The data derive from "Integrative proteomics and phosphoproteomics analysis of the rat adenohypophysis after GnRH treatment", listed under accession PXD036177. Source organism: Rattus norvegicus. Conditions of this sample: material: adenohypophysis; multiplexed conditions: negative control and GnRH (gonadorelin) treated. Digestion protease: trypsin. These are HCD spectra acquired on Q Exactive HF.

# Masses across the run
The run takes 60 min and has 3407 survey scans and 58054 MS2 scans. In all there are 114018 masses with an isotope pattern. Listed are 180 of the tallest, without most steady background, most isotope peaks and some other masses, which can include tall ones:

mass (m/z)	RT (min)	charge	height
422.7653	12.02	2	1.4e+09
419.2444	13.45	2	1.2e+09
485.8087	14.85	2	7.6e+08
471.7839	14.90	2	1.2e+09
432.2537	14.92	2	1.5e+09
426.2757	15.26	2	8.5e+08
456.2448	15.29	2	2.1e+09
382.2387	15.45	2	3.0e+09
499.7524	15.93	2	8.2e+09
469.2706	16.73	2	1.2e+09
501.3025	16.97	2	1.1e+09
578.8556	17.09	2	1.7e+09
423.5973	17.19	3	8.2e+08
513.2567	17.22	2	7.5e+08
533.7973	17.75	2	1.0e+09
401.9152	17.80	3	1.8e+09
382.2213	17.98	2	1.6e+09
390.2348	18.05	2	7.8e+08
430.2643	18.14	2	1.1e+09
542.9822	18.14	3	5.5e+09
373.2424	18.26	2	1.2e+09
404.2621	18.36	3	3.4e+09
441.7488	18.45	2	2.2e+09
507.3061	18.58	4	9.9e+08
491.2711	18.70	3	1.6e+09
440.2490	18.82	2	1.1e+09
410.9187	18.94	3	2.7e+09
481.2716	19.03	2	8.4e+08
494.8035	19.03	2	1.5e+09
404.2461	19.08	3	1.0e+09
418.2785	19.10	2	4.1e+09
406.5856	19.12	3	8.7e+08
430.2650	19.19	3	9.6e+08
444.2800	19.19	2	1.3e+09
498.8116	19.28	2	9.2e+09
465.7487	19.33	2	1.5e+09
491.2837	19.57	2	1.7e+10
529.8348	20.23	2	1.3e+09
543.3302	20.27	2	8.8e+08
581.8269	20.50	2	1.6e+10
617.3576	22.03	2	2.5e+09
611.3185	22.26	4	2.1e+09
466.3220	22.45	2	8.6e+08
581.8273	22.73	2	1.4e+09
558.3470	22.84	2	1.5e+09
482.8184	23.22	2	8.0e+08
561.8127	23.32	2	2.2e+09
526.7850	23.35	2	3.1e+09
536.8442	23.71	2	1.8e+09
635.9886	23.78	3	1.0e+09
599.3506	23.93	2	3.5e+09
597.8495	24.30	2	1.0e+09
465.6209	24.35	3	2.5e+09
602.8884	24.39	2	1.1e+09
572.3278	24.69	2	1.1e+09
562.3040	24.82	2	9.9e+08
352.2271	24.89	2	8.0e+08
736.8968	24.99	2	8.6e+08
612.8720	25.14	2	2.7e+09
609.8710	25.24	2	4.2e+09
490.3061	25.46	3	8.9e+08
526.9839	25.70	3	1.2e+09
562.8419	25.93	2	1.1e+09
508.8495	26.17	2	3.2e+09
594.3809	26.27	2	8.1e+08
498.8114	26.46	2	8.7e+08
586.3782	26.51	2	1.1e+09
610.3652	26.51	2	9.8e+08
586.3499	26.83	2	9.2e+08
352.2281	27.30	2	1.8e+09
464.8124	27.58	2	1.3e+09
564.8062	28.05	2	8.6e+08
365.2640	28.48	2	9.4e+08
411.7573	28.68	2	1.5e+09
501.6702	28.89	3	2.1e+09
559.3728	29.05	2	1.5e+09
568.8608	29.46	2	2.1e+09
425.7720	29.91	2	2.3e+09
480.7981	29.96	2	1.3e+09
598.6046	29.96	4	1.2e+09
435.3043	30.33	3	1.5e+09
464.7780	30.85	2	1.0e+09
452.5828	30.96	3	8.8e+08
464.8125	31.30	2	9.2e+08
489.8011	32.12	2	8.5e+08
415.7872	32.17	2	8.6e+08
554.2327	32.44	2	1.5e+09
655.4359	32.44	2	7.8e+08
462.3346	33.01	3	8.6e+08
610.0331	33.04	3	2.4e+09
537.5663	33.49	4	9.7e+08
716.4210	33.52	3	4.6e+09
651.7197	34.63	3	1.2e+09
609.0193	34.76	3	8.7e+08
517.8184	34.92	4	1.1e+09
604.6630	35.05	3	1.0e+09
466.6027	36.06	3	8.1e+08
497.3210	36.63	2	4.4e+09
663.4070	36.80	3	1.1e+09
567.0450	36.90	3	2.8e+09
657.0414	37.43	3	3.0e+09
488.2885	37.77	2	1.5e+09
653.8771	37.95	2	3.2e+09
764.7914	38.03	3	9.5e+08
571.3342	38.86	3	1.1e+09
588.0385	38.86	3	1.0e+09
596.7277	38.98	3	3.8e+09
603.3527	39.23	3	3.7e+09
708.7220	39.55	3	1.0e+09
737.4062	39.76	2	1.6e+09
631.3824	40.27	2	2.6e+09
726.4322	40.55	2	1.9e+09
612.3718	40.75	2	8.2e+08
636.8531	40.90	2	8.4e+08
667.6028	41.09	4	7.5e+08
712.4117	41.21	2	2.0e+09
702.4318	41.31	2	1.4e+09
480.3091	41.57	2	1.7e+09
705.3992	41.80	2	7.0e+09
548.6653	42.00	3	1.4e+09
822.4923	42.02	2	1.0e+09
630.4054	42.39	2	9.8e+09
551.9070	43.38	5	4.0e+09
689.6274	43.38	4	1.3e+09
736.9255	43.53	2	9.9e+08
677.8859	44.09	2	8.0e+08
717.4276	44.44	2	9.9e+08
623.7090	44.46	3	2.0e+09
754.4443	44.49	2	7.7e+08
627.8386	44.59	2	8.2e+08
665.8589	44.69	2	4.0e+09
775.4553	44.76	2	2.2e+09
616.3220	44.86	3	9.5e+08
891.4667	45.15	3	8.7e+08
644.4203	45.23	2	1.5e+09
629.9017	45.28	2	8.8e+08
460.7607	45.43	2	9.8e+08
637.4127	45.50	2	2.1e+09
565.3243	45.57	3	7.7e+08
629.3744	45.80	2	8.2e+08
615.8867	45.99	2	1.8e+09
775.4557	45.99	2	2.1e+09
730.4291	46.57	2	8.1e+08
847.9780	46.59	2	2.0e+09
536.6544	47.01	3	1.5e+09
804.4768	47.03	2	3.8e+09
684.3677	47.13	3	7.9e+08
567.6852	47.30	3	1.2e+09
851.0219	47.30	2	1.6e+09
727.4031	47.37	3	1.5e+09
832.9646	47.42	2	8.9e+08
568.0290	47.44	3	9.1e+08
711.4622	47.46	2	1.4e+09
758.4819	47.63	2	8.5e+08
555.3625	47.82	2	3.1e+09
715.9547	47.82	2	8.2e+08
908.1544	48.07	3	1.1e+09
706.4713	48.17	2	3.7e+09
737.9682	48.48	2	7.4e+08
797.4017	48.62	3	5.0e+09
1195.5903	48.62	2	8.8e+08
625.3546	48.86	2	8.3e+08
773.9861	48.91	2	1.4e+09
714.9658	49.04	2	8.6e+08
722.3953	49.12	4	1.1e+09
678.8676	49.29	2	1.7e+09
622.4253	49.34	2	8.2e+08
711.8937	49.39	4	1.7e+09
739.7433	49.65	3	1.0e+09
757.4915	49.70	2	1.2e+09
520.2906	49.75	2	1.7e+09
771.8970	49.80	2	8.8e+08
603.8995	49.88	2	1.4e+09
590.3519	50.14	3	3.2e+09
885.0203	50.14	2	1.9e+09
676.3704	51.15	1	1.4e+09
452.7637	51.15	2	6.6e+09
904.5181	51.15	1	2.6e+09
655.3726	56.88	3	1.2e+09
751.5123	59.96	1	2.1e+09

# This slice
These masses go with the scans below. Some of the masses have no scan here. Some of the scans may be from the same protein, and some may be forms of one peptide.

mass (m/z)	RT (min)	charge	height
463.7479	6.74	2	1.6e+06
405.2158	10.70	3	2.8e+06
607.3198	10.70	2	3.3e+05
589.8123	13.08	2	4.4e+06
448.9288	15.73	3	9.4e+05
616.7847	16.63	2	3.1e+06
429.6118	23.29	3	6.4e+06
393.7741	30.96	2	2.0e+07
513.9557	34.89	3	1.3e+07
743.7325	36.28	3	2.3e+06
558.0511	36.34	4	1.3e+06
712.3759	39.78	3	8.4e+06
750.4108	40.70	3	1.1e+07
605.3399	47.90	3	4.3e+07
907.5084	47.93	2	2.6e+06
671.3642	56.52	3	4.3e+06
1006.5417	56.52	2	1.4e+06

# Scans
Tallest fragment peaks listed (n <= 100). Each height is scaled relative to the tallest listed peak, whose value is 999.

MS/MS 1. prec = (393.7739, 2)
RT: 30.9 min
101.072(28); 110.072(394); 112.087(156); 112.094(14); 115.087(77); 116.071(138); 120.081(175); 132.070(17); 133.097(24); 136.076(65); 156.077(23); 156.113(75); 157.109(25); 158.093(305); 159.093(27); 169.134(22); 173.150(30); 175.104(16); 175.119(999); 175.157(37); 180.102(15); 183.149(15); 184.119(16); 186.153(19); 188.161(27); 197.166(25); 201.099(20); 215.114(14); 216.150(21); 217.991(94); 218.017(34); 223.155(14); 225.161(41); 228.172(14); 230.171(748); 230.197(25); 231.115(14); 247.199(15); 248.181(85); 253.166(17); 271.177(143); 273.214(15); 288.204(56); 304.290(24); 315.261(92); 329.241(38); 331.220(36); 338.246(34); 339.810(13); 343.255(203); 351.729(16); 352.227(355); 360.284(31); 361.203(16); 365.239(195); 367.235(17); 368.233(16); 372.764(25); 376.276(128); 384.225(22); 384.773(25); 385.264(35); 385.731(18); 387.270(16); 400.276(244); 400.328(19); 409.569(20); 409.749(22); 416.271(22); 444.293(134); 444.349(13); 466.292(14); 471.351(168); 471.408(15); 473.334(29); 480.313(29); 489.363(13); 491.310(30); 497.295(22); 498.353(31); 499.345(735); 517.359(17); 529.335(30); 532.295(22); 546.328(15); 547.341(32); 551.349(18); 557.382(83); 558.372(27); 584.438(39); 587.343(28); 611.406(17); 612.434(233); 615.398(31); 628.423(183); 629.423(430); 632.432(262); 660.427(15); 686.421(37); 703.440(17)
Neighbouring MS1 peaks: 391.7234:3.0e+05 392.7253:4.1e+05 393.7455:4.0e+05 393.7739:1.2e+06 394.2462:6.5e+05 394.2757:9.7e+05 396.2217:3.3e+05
Sequence: not identified

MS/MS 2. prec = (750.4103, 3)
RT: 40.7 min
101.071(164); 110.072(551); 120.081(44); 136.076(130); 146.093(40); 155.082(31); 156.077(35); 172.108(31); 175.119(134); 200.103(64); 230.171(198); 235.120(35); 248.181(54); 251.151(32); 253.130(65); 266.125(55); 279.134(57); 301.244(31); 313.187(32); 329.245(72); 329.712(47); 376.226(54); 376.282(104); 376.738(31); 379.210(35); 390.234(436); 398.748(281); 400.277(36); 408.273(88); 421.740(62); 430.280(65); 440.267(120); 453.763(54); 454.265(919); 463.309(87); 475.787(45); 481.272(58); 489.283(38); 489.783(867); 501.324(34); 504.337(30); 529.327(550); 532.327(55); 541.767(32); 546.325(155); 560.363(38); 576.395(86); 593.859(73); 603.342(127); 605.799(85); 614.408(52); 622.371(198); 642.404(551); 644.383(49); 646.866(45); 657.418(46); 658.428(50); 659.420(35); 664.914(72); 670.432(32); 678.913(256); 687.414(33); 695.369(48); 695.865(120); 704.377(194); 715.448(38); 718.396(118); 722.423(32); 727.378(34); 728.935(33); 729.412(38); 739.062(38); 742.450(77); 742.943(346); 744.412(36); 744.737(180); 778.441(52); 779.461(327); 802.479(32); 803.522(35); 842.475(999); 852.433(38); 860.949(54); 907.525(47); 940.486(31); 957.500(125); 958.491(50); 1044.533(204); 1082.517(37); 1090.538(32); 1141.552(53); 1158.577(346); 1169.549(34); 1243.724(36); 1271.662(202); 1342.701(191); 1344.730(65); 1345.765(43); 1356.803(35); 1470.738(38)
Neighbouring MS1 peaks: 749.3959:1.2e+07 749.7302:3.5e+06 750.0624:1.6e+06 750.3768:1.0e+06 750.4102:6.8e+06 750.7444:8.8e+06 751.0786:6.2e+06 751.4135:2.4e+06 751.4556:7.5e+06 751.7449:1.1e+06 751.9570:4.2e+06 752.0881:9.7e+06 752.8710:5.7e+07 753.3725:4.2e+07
Sequence: [+229.1629]-VAEIHQALNSDPTDVAALR - high, 99%
Source protein: TBC1 domain family member 20 (Tbc1d20, F7EVY6)
Annotation: 175.119 y1 | 430.280 y4 | 644.383 y6 | 842.475 y8 | 421.740 y8++ | 957.500 y9 | 1044.533 y10 | 1158.577 y11 | 1271.662 y12 | 1342.701 y13 | 400.277 b2 | 529.327 b3 | 642.404 b4 | 779.461 b5 | 390.234 b5++ | 907.525 b6 | 454.265 b6++ | 489.783 b7++ | 546.325 b8++ | 603.342 b9++ | 646.866 b10++ | 704.377 b11++ | 860.949 b14++ | 940.486 y9-NH3 | 1141.552 y11-NH3 | 727.378 y14-NH3++ | 481.272 b7-NH3++ | 695.369 b11-H2O++ | 695.865 b11-NH3++ | 852.433 b14-NH3++ | 301.244 a1 | 501.324 a3 | 614.408 a4 | 744.412 parent-H2O+++ | 744.737 parent-NH3+++ | 172.108 internal-QA-CO | 200.103 internal-QA | 251.151 internal-IH | 266.125 internal-HQ | 313.187 internal-QAL | 379.210 internal-IHQ | 101.071 imm(Q) | 110.072 imm(H) | 230.171 tag ion

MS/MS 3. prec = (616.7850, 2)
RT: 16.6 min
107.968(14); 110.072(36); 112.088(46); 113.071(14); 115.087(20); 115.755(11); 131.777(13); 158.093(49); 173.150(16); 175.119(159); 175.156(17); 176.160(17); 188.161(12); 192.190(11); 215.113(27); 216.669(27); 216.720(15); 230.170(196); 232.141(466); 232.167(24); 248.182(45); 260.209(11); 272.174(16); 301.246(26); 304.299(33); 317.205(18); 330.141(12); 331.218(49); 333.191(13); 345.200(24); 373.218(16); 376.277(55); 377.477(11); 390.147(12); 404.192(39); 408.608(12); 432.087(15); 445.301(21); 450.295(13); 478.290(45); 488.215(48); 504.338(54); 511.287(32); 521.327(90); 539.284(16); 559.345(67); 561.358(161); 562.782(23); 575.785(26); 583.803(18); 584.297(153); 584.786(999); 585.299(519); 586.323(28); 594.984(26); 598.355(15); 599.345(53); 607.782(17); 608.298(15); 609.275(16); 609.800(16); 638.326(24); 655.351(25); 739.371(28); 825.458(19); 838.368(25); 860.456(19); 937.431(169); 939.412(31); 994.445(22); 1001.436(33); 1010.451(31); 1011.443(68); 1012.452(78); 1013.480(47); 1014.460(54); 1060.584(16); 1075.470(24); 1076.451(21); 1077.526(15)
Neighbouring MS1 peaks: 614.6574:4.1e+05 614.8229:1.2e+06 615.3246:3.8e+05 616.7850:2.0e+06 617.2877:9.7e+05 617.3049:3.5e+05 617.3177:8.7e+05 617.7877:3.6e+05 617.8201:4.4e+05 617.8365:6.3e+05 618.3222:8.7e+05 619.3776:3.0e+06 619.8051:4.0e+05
Sequence: [+229.1629]-TFC[+57.0215]TM[+15.9949]DGR - high, 99%
Source protein: Probable ATP-dependent RNA helicase DHX40 (Dhx40, Q5XI69)
Annotation: 175.119 y1 | 232.141 y2 | 331.218 b1 | 478.290 b2 | 638.326 b3 | 739.371 b4 | 1001.436 b6 | 158.093 y1-NH3 | 215.113 y2-NH3 | 330.141 y3-NH3 | 937.431 b6-CH4SO | 450.295 a2 | 584.786 parent-CH4SO++ | 607.782 parent-H2O++ | 112.088 imm(R-NH3) | 230.170 tag ion

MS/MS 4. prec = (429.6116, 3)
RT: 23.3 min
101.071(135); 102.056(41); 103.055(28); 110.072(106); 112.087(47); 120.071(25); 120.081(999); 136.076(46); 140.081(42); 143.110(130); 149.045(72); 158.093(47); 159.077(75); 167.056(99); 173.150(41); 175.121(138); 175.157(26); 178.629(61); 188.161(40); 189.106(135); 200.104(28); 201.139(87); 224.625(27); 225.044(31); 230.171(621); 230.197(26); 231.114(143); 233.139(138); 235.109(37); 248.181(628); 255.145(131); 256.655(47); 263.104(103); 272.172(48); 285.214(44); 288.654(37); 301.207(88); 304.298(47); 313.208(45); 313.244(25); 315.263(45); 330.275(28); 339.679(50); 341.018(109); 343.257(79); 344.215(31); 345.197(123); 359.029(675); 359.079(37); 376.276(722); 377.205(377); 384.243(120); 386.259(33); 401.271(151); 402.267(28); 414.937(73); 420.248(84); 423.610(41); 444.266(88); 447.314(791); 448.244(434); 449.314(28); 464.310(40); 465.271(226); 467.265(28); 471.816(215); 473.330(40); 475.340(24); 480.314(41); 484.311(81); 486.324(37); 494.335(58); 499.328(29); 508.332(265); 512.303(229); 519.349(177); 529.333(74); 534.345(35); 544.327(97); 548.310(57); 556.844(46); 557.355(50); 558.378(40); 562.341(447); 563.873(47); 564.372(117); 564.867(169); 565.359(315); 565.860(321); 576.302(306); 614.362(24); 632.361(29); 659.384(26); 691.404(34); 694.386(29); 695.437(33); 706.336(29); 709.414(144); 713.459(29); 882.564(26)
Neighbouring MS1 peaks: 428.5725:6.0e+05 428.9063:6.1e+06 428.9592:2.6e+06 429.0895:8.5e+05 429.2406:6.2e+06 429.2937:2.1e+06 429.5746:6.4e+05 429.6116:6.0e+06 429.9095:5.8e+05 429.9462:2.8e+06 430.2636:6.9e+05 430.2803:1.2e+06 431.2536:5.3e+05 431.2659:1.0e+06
Sequence: [+229.1629]-DVLTK[+229.1629]PR - fairly high, 90%
Source protein: TBC1 domain family member 20 (Tbc1d20, F7EVY6)
Annotation: 175.121 y1 | 272.172 y2 | 471.816 y6++ | 345.197 b1 | 444.266 b2 | 557.355 b3 | 508.332 b5++ | 158.093 y1-NH3 | 255.145 y2-NH3 | 713.459 y4-NH3 | 499.328 b5-H2O++ | 423.610 parent-H2O+++ | 112.087 imm(R-NH3) | 230.171 tag ion

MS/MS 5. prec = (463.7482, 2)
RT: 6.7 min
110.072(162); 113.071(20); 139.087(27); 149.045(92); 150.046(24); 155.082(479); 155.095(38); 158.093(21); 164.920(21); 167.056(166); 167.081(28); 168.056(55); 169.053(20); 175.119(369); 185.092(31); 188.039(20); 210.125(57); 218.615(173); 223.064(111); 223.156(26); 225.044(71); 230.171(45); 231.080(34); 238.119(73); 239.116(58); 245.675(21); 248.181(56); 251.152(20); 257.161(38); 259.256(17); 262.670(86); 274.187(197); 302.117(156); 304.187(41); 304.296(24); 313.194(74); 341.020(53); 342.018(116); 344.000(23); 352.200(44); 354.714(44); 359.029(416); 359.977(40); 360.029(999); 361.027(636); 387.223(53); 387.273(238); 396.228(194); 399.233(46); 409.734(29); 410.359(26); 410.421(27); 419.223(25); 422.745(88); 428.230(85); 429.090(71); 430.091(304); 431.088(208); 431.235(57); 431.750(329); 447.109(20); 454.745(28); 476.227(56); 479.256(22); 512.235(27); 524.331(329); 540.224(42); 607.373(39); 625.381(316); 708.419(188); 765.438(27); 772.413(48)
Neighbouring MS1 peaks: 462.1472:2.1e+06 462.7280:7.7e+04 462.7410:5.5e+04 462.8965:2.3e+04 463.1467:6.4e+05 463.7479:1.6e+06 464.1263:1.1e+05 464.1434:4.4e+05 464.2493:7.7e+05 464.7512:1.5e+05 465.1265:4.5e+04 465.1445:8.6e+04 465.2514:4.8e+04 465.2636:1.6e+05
Sequence: unassigned

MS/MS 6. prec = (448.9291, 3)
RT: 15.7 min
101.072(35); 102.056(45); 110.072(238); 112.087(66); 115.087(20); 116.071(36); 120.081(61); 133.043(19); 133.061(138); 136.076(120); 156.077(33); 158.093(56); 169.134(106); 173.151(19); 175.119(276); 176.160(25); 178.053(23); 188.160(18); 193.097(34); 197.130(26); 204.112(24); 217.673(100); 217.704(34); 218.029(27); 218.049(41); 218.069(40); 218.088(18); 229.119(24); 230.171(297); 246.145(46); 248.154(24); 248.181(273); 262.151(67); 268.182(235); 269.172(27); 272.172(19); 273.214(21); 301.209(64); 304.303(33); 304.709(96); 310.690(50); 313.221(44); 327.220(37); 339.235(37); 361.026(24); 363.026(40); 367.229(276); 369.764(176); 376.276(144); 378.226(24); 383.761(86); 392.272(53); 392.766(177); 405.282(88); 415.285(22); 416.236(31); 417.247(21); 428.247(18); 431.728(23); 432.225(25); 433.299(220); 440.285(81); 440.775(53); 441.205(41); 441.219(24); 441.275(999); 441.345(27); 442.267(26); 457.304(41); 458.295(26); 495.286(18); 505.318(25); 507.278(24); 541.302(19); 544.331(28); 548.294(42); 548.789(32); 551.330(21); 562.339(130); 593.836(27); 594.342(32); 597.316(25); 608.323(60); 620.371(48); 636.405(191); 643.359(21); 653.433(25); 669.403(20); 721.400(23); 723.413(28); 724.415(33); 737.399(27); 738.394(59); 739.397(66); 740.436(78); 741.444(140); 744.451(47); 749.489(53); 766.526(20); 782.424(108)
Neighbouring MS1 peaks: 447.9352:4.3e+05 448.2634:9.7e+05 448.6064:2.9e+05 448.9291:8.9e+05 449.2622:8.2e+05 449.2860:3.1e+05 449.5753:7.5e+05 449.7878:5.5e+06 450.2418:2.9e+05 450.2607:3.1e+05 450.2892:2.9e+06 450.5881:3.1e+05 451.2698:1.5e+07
Sequence: [+229.1629]-HPVGYEGK[+229.1629] - fairly high, 90%
Source protein: Dimethylaniline monooxygenase [N-oxide-forming] 2 (Fmo2, Q6IRI9)
Annotation: 376.276 y1 | 433.299 y2 | 562.339 y3 | 782.424 y5 | 367.229 b1 | 620.371 b4 | 310.690 b4++ | 415.285 y2-H2O | 544.331 y3-H2O | 339.235 a1 | 102.056 imm(E) | 110.072 imm(H) | 136.076 imm(Y) | 230.171 tag ion

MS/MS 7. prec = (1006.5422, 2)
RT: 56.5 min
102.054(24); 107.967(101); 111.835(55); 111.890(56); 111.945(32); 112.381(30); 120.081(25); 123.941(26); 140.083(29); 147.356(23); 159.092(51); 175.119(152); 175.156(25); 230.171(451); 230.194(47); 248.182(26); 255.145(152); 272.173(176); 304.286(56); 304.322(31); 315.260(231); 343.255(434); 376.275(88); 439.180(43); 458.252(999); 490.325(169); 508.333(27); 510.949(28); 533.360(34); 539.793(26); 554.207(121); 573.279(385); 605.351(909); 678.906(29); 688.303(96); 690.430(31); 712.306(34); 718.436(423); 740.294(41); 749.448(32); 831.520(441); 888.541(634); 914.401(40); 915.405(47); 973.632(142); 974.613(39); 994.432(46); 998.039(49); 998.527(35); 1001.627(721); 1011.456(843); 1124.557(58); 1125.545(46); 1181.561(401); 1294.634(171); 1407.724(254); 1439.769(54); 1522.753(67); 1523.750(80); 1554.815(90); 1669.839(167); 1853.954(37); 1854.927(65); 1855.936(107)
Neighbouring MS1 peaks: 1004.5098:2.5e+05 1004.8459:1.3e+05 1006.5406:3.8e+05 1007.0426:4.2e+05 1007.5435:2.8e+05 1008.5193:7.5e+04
Sequence: [+229.1629]-IFDLIGLPPEDDWPR - high, 99%
Source protein: Cyclin-dependent kinase 4 (Cdk4, P35426)
Annotation: 175.119 y1 | 272.173 y2 | 458.252 y3 | 573.279 y4 | 688.303 y5 | 914.401 y7 | 1011.456 y8 | 1181.561 y10 | 1407.724 y12 | 1522.753 y13 | 1669.839 y14 | 343.255 b1 | 490.325 b2 | 605.351 b3 | 718.436 b4 | 831.520 b5 | 888.541 b6 | 1001.627 b7 | 255.145 y2-NH3 | 994.432 y8-NH3 | 315.260 a1 | 973.632 a7 | 439.180 internal-PPED | 554.207 internal-PPEDD | 740.294 internal-PPEDDW | 102.054 imm(E) | 120.081 imm(F) | 159.092 imm(W) | 230.171 tag ion | 1523.750 y13 isotope

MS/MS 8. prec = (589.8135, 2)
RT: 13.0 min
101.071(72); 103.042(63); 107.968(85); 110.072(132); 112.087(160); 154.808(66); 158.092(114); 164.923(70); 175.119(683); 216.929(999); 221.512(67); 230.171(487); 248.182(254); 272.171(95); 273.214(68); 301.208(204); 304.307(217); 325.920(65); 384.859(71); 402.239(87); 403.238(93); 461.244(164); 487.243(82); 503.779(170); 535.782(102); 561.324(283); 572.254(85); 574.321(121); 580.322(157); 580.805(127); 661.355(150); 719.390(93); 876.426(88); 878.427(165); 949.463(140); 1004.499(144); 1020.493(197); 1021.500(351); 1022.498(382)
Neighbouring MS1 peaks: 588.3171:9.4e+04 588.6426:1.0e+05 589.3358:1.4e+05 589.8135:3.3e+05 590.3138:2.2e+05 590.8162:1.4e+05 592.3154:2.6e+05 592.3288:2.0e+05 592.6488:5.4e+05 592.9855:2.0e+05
Sequence: [+229.1629]-AC[+57.0215]LSGGTQR - low, 60%
Source protein: Protein RFT1 homolog (Rft1, D4A6W4), if the peptide is right
Annotation: 175.119 y1 | 878.427 y8 | 301.208 b1 | 461.244 b2 | 574.321 b3 | 661.355 b4 | 1004.499 b8 | 158.092 y1-NH3 | 273.214 a1 | 580.805 parent-H2O++ | 101.071 imm(Q) | 112.087 imm(R-NH3) | 230.171 tag ion

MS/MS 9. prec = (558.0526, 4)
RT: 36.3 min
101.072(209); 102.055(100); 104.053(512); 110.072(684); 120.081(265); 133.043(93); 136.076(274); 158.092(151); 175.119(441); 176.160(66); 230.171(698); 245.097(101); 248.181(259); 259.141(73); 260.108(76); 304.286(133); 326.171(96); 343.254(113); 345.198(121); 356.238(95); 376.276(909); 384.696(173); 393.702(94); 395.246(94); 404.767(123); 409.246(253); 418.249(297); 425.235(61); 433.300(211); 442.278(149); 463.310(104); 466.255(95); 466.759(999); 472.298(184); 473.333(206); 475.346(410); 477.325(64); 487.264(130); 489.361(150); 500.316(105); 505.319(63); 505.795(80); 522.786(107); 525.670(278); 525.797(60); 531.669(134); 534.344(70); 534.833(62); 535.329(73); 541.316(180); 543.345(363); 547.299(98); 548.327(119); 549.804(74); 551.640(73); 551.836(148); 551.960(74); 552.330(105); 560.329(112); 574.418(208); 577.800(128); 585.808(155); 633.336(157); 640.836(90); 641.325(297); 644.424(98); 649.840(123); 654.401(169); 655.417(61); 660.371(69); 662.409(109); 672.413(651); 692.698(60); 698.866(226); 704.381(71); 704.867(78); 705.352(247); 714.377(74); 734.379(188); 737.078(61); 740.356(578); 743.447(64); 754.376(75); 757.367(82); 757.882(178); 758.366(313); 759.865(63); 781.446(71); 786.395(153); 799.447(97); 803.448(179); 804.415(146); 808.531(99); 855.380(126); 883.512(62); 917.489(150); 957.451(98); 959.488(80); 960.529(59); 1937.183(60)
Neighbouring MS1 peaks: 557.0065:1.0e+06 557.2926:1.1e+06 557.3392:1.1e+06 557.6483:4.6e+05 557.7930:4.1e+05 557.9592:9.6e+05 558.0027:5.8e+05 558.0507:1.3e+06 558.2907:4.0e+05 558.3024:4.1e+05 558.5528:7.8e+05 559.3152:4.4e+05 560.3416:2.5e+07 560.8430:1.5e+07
Sequence: [+229.1629]-EISIMQQC[+57.0215]DSPHVVK[+229.1629] - high, 99%
Source protein: a variant or close relative of Serine/threonine-protein kinase 3 (Stk3, O54748)
Annotation: 376.276 y1 | 475.346 y2 | 574.418 y3 | 356.238 y4++ | 808.531 y5 | 404.767 y5++ | 505.795 y7++ | 585.808 y8++ | 649.840 y9++ | 472.298 b2 | 672.413 b4 | 803.448 b5 | 640.836 y9-H2O++ | 641.325 y9-NH3++ | 704.867 y10-H2O++ | 705.352 y10-NH3++ | 541.316 b3-H2O | 654.401 b4-H2O | 101.072 imm(Q) | 102.055 imm(E) | 104.053 imm(M) | 110.072 imm(H) | 133.043 imm(C(cam)) | 230.171 tag ion

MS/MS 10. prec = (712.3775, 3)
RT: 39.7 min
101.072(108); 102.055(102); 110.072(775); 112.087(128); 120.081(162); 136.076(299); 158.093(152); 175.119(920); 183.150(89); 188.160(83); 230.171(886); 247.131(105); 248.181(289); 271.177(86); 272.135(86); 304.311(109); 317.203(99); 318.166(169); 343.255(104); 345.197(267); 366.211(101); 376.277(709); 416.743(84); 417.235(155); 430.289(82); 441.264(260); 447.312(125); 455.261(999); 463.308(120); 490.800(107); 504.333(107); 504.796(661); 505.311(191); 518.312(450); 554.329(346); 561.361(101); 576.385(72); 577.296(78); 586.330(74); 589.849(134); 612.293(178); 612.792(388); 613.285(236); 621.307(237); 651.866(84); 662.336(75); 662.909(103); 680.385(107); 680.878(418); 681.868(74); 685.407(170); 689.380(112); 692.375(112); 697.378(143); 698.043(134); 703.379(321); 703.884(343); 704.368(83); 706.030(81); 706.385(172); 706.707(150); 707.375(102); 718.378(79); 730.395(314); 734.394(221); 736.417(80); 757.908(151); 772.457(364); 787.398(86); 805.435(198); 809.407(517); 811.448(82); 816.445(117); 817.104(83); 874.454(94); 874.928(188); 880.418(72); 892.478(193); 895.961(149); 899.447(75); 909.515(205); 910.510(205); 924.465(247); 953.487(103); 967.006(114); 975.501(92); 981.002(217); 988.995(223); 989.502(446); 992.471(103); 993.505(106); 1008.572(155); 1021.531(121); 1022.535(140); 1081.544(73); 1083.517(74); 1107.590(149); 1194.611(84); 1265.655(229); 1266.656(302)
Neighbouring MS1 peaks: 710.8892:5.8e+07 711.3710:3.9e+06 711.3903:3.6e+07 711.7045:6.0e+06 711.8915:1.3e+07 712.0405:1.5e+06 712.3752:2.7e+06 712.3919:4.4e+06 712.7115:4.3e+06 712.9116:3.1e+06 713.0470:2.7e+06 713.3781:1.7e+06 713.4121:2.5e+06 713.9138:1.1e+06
Sequence: [+229.1629]-DFELASTQQRPDMVLR - high, 99%
Source protein: TBC1 domain family member 20 (Tbc1d20, F7EVY6)
Annotation: 175.119 y1 | 518.312 y4 | 730.395 y6 | 757.908 y13++ | 895.961 y15++ | 345.197 b1 | 621.307 b3 | 734.394 b4 | 805.435 b5 | 993.505 b7 | 703.379 b10++ | 809.407 b12++ | 874.928 b13++ | 924.465 b14++ | 981.002 b15++ | 158.093 y1-NH3 | 271.177 y2-NH3 | 692.375 y12-H2O++ | 874.454 b6-H2O | 975.501 b7-H2O | 317.203 a1 | 706.385 parent-H2O+++ | 706.707 parent-NH3+++ | 101.072 imm(Q) | 102.055 imm(E) | 112.087 imm(R-NH3) | 120.081 imm(F) | 230.171 tag ion | 703.884 b10++ isotope

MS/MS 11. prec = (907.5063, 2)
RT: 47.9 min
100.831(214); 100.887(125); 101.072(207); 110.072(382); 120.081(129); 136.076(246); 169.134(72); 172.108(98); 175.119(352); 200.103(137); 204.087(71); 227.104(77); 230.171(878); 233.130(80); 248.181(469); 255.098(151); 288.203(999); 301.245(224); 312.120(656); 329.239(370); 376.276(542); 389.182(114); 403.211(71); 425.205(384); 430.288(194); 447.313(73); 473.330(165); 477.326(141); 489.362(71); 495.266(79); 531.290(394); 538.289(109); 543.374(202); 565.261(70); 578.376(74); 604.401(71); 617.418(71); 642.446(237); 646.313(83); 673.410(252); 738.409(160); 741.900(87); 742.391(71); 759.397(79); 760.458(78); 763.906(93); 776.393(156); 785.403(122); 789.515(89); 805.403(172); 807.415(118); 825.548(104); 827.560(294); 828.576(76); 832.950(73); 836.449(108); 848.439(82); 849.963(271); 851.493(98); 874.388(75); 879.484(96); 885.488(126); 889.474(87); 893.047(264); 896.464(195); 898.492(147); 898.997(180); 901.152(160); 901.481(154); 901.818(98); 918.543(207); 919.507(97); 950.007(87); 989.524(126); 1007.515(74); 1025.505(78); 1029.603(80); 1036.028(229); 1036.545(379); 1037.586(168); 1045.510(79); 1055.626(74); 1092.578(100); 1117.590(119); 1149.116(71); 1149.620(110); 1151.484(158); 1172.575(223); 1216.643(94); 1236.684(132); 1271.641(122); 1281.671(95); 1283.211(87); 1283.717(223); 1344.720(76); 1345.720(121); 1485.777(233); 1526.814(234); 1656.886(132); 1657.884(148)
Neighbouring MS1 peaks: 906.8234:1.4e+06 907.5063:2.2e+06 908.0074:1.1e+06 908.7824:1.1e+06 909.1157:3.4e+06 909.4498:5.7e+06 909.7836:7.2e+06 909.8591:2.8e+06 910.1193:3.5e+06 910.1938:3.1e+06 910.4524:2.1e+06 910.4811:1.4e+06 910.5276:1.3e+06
Sequence: [+229.1629]-VTLVFEHIDQDLR - high, 99%
Source protein: Cyclin-dependent kinase 4 (Cdk4, P35426)
Annotation: 175.119 y1 | 288.203 y2 | 531.290 y4 | 646.313 y5 | 759.397 y6 | 896.464 y7 | 1025.505 y8 | 1172.575 y9 | 1271.641 y10 | 1485.777 y12 | 329.239 b1 | 430.288 b2 | 543.374 b3 | 642.446 b4 | 789.515 b5 | 918.543 b6 | 1055.626 b7 | 1283.717 b9 | 1526.814 b11 | 763.906 b11++ | 1037.586 b7-H2O | 301.245 a1 | 898.492 parent-H2O++ | 898.997 parent-NH3++ | 101.072 imm(Q) | 110.072 imm(H) | 120.081 imm(F) | 230.171 tag ion

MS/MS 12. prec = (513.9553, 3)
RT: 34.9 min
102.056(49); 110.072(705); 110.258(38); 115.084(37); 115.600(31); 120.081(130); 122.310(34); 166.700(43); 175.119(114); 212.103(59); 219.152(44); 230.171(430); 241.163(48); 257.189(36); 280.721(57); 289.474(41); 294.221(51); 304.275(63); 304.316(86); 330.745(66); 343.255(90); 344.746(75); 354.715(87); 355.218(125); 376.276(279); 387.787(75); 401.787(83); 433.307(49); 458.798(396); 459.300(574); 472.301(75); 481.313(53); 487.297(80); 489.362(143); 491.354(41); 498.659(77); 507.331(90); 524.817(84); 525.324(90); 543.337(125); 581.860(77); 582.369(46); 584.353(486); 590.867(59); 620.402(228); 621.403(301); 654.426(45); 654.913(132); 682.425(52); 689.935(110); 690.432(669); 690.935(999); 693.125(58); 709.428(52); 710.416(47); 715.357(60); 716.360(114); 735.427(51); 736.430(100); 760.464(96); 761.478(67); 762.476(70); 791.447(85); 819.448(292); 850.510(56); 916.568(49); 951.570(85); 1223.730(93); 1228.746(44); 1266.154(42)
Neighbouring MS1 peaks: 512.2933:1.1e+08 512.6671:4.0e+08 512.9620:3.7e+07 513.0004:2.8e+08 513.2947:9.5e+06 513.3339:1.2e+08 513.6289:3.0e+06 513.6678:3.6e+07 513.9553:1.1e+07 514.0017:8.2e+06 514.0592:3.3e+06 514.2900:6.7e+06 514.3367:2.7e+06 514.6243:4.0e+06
Sequence: [+229.1629]-LEAFEHPNVVR - medium, 65%
Source protein: Cyclin-dependent kinase 4 (Cdk4, P35426), if the peptide is right
Annotation: 175.119 y1 | 487.297 y4 | 584.353 y5 | 343.255 b1 | 472.301 b2 | 543.337 b3 | 819.448 b5 | 525.324 b3-H2O | 791.447 a5 | 102.056 imm(E) | 110.072 imm(H) | 120.081 imm(F) | 230.171 tag ion

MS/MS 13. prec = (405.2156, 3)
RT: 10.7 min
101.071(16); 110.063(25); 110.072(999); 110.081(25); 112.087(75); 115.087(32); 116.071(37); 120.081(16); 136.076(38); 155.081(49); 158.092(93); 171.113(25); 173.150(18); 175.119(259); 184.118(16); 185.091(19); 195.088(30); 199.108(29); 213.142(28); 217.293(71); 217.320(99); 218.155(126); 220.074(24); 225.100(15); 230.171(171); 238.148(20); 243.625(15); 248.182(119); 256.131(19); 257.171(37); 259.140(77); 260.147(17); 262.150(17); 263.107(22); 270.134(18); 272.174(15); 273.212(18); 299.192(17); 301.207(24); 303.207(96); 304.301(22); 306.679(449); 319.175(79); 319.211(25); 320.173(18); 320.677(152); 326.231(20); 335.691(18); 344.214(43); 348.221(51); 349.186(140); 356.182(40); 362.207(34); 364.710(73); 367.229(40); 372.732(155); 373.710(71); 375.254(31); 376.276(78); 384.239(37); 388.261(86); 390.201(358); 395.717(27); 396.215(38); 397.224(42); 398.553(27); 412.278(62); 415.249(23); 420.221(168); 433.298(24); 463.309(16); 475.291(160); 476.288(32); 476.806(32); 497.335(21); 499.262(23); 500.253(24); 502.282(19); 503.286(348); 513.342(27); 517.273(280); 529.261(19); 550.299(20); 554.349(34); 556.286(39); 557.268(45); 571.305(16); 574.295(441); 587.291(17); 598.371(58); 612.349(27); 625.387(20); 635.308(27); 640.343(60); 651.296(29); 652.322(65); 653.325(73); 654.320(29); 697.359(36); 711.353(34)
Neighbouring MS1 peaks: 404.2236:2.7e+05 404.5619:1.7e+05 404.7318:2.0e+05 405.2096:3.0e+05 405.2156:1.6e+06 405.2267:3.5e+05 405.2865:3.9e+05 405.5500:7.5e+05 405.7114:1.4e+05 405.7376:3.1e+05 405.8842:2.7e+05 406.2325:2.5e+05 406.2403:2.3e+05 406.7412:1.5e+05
Sequence: [+229.1629]-C[+57.0215]IHGPTGSR - high, 99%
Source protein: Latent-transforming growth factor beta-binding protein 4 (Ltbp4, A0A0G2K588)
Annotation: 175.119 y1 | 262.150 y2 | 319.175 y3 | 420.221 y4 | 517.273 y5 | 259.140 y5++ | 574.295 y6 | 711.353 y7 | 356.182 y7++ | 390.201 b1 | 503.286 b2 | 640.343 b3 | 320.677 b3++ | 697.359 b4 | 349.186 b4++ | 158.092 y1-NH3 | 499.262 y5-H2O | 500.253 y5-NH3 | 556.286 y6-H2O | 557.268 y6-NH3 | 362.207 a1 | 475.291 a2 | 612.349 a3 | 155.081 internal-GP | 171.113 internal-PT-CO | 195.088 internal-HG | 199.108 internal-PT | 256.131 internal-GPT | 110.072 imm(H) | 112.087 imm(R-NH3) | 230.171 tag ion

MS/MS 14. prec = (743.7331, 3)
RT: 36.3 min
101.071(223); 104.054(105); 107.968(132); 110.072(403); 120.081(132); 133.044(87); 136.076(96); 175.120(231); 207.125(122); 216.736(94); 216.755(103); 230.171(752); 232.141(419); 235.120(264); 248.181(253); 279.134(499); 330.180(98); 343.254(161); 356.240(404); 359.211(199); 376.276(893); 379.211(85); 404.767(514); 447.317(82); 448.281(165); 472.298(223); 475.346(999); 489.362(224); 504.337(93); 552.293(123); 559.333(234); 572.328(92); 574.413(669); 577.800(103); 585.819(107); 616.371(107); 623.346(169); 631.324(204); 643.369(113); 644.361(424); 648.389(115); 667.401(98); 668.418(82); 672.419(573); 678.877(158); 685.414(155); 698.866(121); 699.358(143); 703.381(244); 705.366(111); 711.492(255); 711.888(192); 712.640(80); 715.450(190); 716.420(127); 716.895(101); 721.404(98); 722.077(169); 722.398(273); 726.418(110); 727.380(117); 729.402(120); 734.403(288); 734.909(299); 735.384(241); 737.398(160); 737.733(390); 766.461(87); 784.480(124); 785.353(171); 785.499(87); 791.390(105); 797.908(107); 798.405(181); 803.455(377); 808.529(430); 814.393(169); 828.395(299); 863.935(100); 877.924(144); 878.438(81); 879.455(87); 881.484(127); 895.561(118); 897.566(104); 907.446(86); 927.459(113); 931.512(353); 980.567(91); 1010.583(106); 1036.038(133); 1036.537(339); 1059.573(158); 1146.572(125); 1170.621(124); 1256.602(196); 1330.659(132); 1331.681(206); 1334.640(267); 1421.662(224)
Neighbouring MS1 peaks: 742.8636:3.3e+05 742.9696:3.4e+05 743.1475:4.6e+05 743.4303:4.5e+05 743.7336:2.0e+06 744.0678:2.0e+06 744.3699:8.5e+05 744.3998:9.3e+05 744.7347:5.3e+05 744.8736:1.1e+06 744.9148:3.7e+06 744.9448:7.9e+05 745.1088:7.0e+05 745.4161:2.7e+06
The same neutral mass as scan 9, at another charge and at about the same time. Shared peaks include that scan's b5, y1, y2, y3, y4++, y5, y5++ and y8++.
Sequence: [+229.1629]-EISIMQQC[+57.0215]DSPHVVK[+229.1629] - high, 99%
Source protein: a variant or close relative of Serine/threonine-protein kinase 3 (Stk3, O54748)
Annotation: 376.276 y1 | 475.346 y2 | 574.413 y3 | 356.240 y4++ | 808.529 y5 | 404.767 y5++ | 895.561 y6 | 448.281 y6++ | 1010.583 y7 | 1170.621 y8 | 585.819 y8++ | 879.455 y13++ | 359.211 b1 | 472.298 b2 | 559.333 b3 | 672.419 b4 | 803.455 b5 | 931.512 b6 | 1059.573 b7 | 1334.640 b9 | 1421.662 b10 | 828.395 b12++ | 877.924 b13++ | 927.459 b14++ | 705.366 y10-NH3++ | 737.733 parent-H2O+++ | 207.125 internal-PH-CO | 235.120 internal-PH | 101.071 imm(Q) | 104.054 imm(M) | 110.072 imm(H) | 133.044 imm(C(cam)) | 230.171 tag ion

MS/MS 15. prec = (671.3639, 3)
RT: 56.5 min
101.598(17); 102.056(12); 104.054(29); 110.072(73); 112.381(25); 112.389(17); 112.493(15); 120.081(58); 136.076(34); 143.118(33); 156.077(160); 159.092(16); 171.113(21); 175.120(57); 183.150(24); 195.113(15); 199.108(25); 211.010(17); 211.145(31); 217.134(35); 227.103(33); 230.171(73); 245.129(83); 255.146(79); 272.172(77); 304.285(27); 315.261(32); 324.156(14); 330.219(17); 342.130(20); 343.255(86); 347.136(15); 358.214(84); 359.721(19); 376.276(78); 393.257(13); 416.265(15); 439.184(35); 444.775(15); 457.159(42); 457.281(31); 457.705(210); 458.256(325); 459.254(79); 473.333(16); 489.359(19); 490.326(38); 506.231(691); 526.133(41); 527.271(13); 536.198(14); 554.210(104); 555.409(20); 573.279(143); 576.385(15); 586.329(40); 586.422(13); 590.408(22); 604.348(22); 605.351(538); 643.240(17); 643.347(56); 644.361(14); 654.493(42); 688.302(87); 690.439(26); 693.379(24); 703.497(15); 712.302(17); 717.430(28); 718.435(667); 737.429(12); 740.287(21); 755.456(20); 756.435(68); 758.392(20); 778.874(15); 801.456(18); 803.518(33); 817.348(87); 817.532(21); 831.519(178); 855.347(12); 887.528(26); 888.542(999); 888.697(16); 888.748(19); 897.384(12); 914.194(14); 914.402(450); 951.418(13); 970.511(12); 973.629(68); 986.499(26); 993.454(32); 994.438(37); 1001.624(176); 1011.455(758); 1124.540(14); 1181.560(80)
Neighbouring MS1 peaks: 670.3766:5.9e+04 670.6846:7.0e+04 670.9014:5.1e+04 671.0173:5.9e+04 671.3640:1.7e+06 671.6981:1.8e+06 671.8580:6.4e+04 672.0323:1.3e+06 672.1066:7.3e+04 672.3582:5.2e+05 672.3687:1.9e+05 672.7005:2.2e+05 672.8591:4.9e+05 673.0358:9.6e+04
The same neutral mass as scan 7, in a different charge state and at about the same time. Shared peaks include that scan's y1, y2, y3, y4, y5, y7, y8 and y10.
Sequence: [+229.1629]-IFDLIGLPPEDDWPR - high, 99%
Source protein: Cyclin-dependent kinase 4 (Cdk4, P35426)
Annotation: 175.120 y1 | 272.172 y2 | 458.256 y3 | 573.279 y4 | 688.302 y5 | 817.348 y6 | 914.402 y7 | 457.705 y7++ | 1011.455 y8 | 506.231 y8++ | 1124.540 y9 | 1181.560 y10 | 343.255 b1 | 490.326 b2 | 605.351 b3 | 718.435 b4 | 831.519 b5 | 888.542 b6 | 1001.624 b7 | 255.146 y2-NH3 | 897.384 y7-NH3 | 993.454 y8-H2O | 994.438 y8-NH3 | 315.261 a1 | 690.439 a4 | 973.629 a7 | 143.118 internal-IG-CO | 171.113 internal-IG | 183.150 internal-LP-CO | 195.113 internal-PP | 199.108 internal-PE-CO | 211.145 internal-LP | 227.103 internal-PE | 324.156 internal-PPE | 342.130 internal-PED | 439.184 internal-PPED | 457.159 internal-PEDD | 554.210 internal-PPEDD | 643.240 internal-PEDDW | 740.287 internal-PPEDDW | 102.056 imm(E) | 120.081 imm(F) | 159.092 imm(W) | 230.171 tag ion

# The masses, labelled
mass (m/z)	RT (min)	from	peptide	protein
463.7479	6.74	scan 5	unlabelled	-
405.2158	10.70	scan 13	[+229.1629]-C[+57.0215]IHGPTGSR	Ltbp4
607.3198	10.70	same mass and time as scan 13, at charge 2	[+229.1629]-C[+57.0215]IHGPTGSR	Ltbp4
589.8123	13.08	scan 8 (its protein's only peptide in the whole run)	[+229.1629]-AC[+57.0215]LSGGTQR (uncertain)	Rft1, if the peptide is right (rests on one peptide)
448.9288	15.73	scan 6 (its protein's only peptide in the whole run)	[+229.1629]-HPVGYEGK[+229.1629]	Fmo2 (rests on one peptide)
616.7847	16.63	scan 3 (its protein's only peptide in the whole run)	[+229.1629]-TFC[+57.0215]TM[+15.9949]DGR	Dhx40 (rests on one peptide)
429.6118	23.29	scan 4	[+229.1629]-DVLTK[+229.1629]PR	Tbc1d20
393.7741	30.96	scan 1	unlabelled	-
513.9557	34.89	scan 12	[+229.1629]-LEAFEHPNVVR (uncertain)	Cdk4, if the peptide is right
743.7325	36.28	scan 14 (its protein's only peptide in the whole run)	[+229.1629]-EISIMQQC[+57.0215]DSPHVVK[+229.1629]	a variant or close relative of Stk3 (rests on one peptide)
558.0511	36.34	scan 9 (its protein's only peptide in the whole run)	[+229.1629]-EISIMQQC[+57.0215]DSPHVVK[+229.1629]	a variant or close relative of Stk3 (rests on one peptide)
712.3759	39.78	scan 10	[+229.1629]-DFELASTQQRPDMVLR	Tbc1d20
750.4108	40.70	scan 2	[+229.1629]-VAEIHQALNSDPTDVAALR	Tbc1d20
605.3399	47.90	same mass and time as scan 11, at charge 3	[+229.1629]-VTLVFEHIDQDLR	Cdk4
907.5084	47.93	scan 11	[+229.1629]-VTLVFEHIDQDLR	Cdk4
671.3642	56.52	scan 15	[+229.1629]-IFDLIGLPPEDDWPR	Cdk4
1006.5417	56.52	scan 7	[+229.1629]-IFDLIGLPPEDDWPR	Cdk4

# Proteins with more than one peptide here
- Scans 2, 4 and 10: 3 peptides of TBC1 domain family member 20 (Tbc1d20, F7EVY6). These scans cover residues 32-50, 326-341 and 356-362 of its 402 residues.
- Scans 7, 11 and 15: 2 peptides of Cyclin-dependent kinase 4 (Cdk4, P35426). These scans cover residues 89-101 and 226-240 of its 303 residues. Scan 12 may belong here too.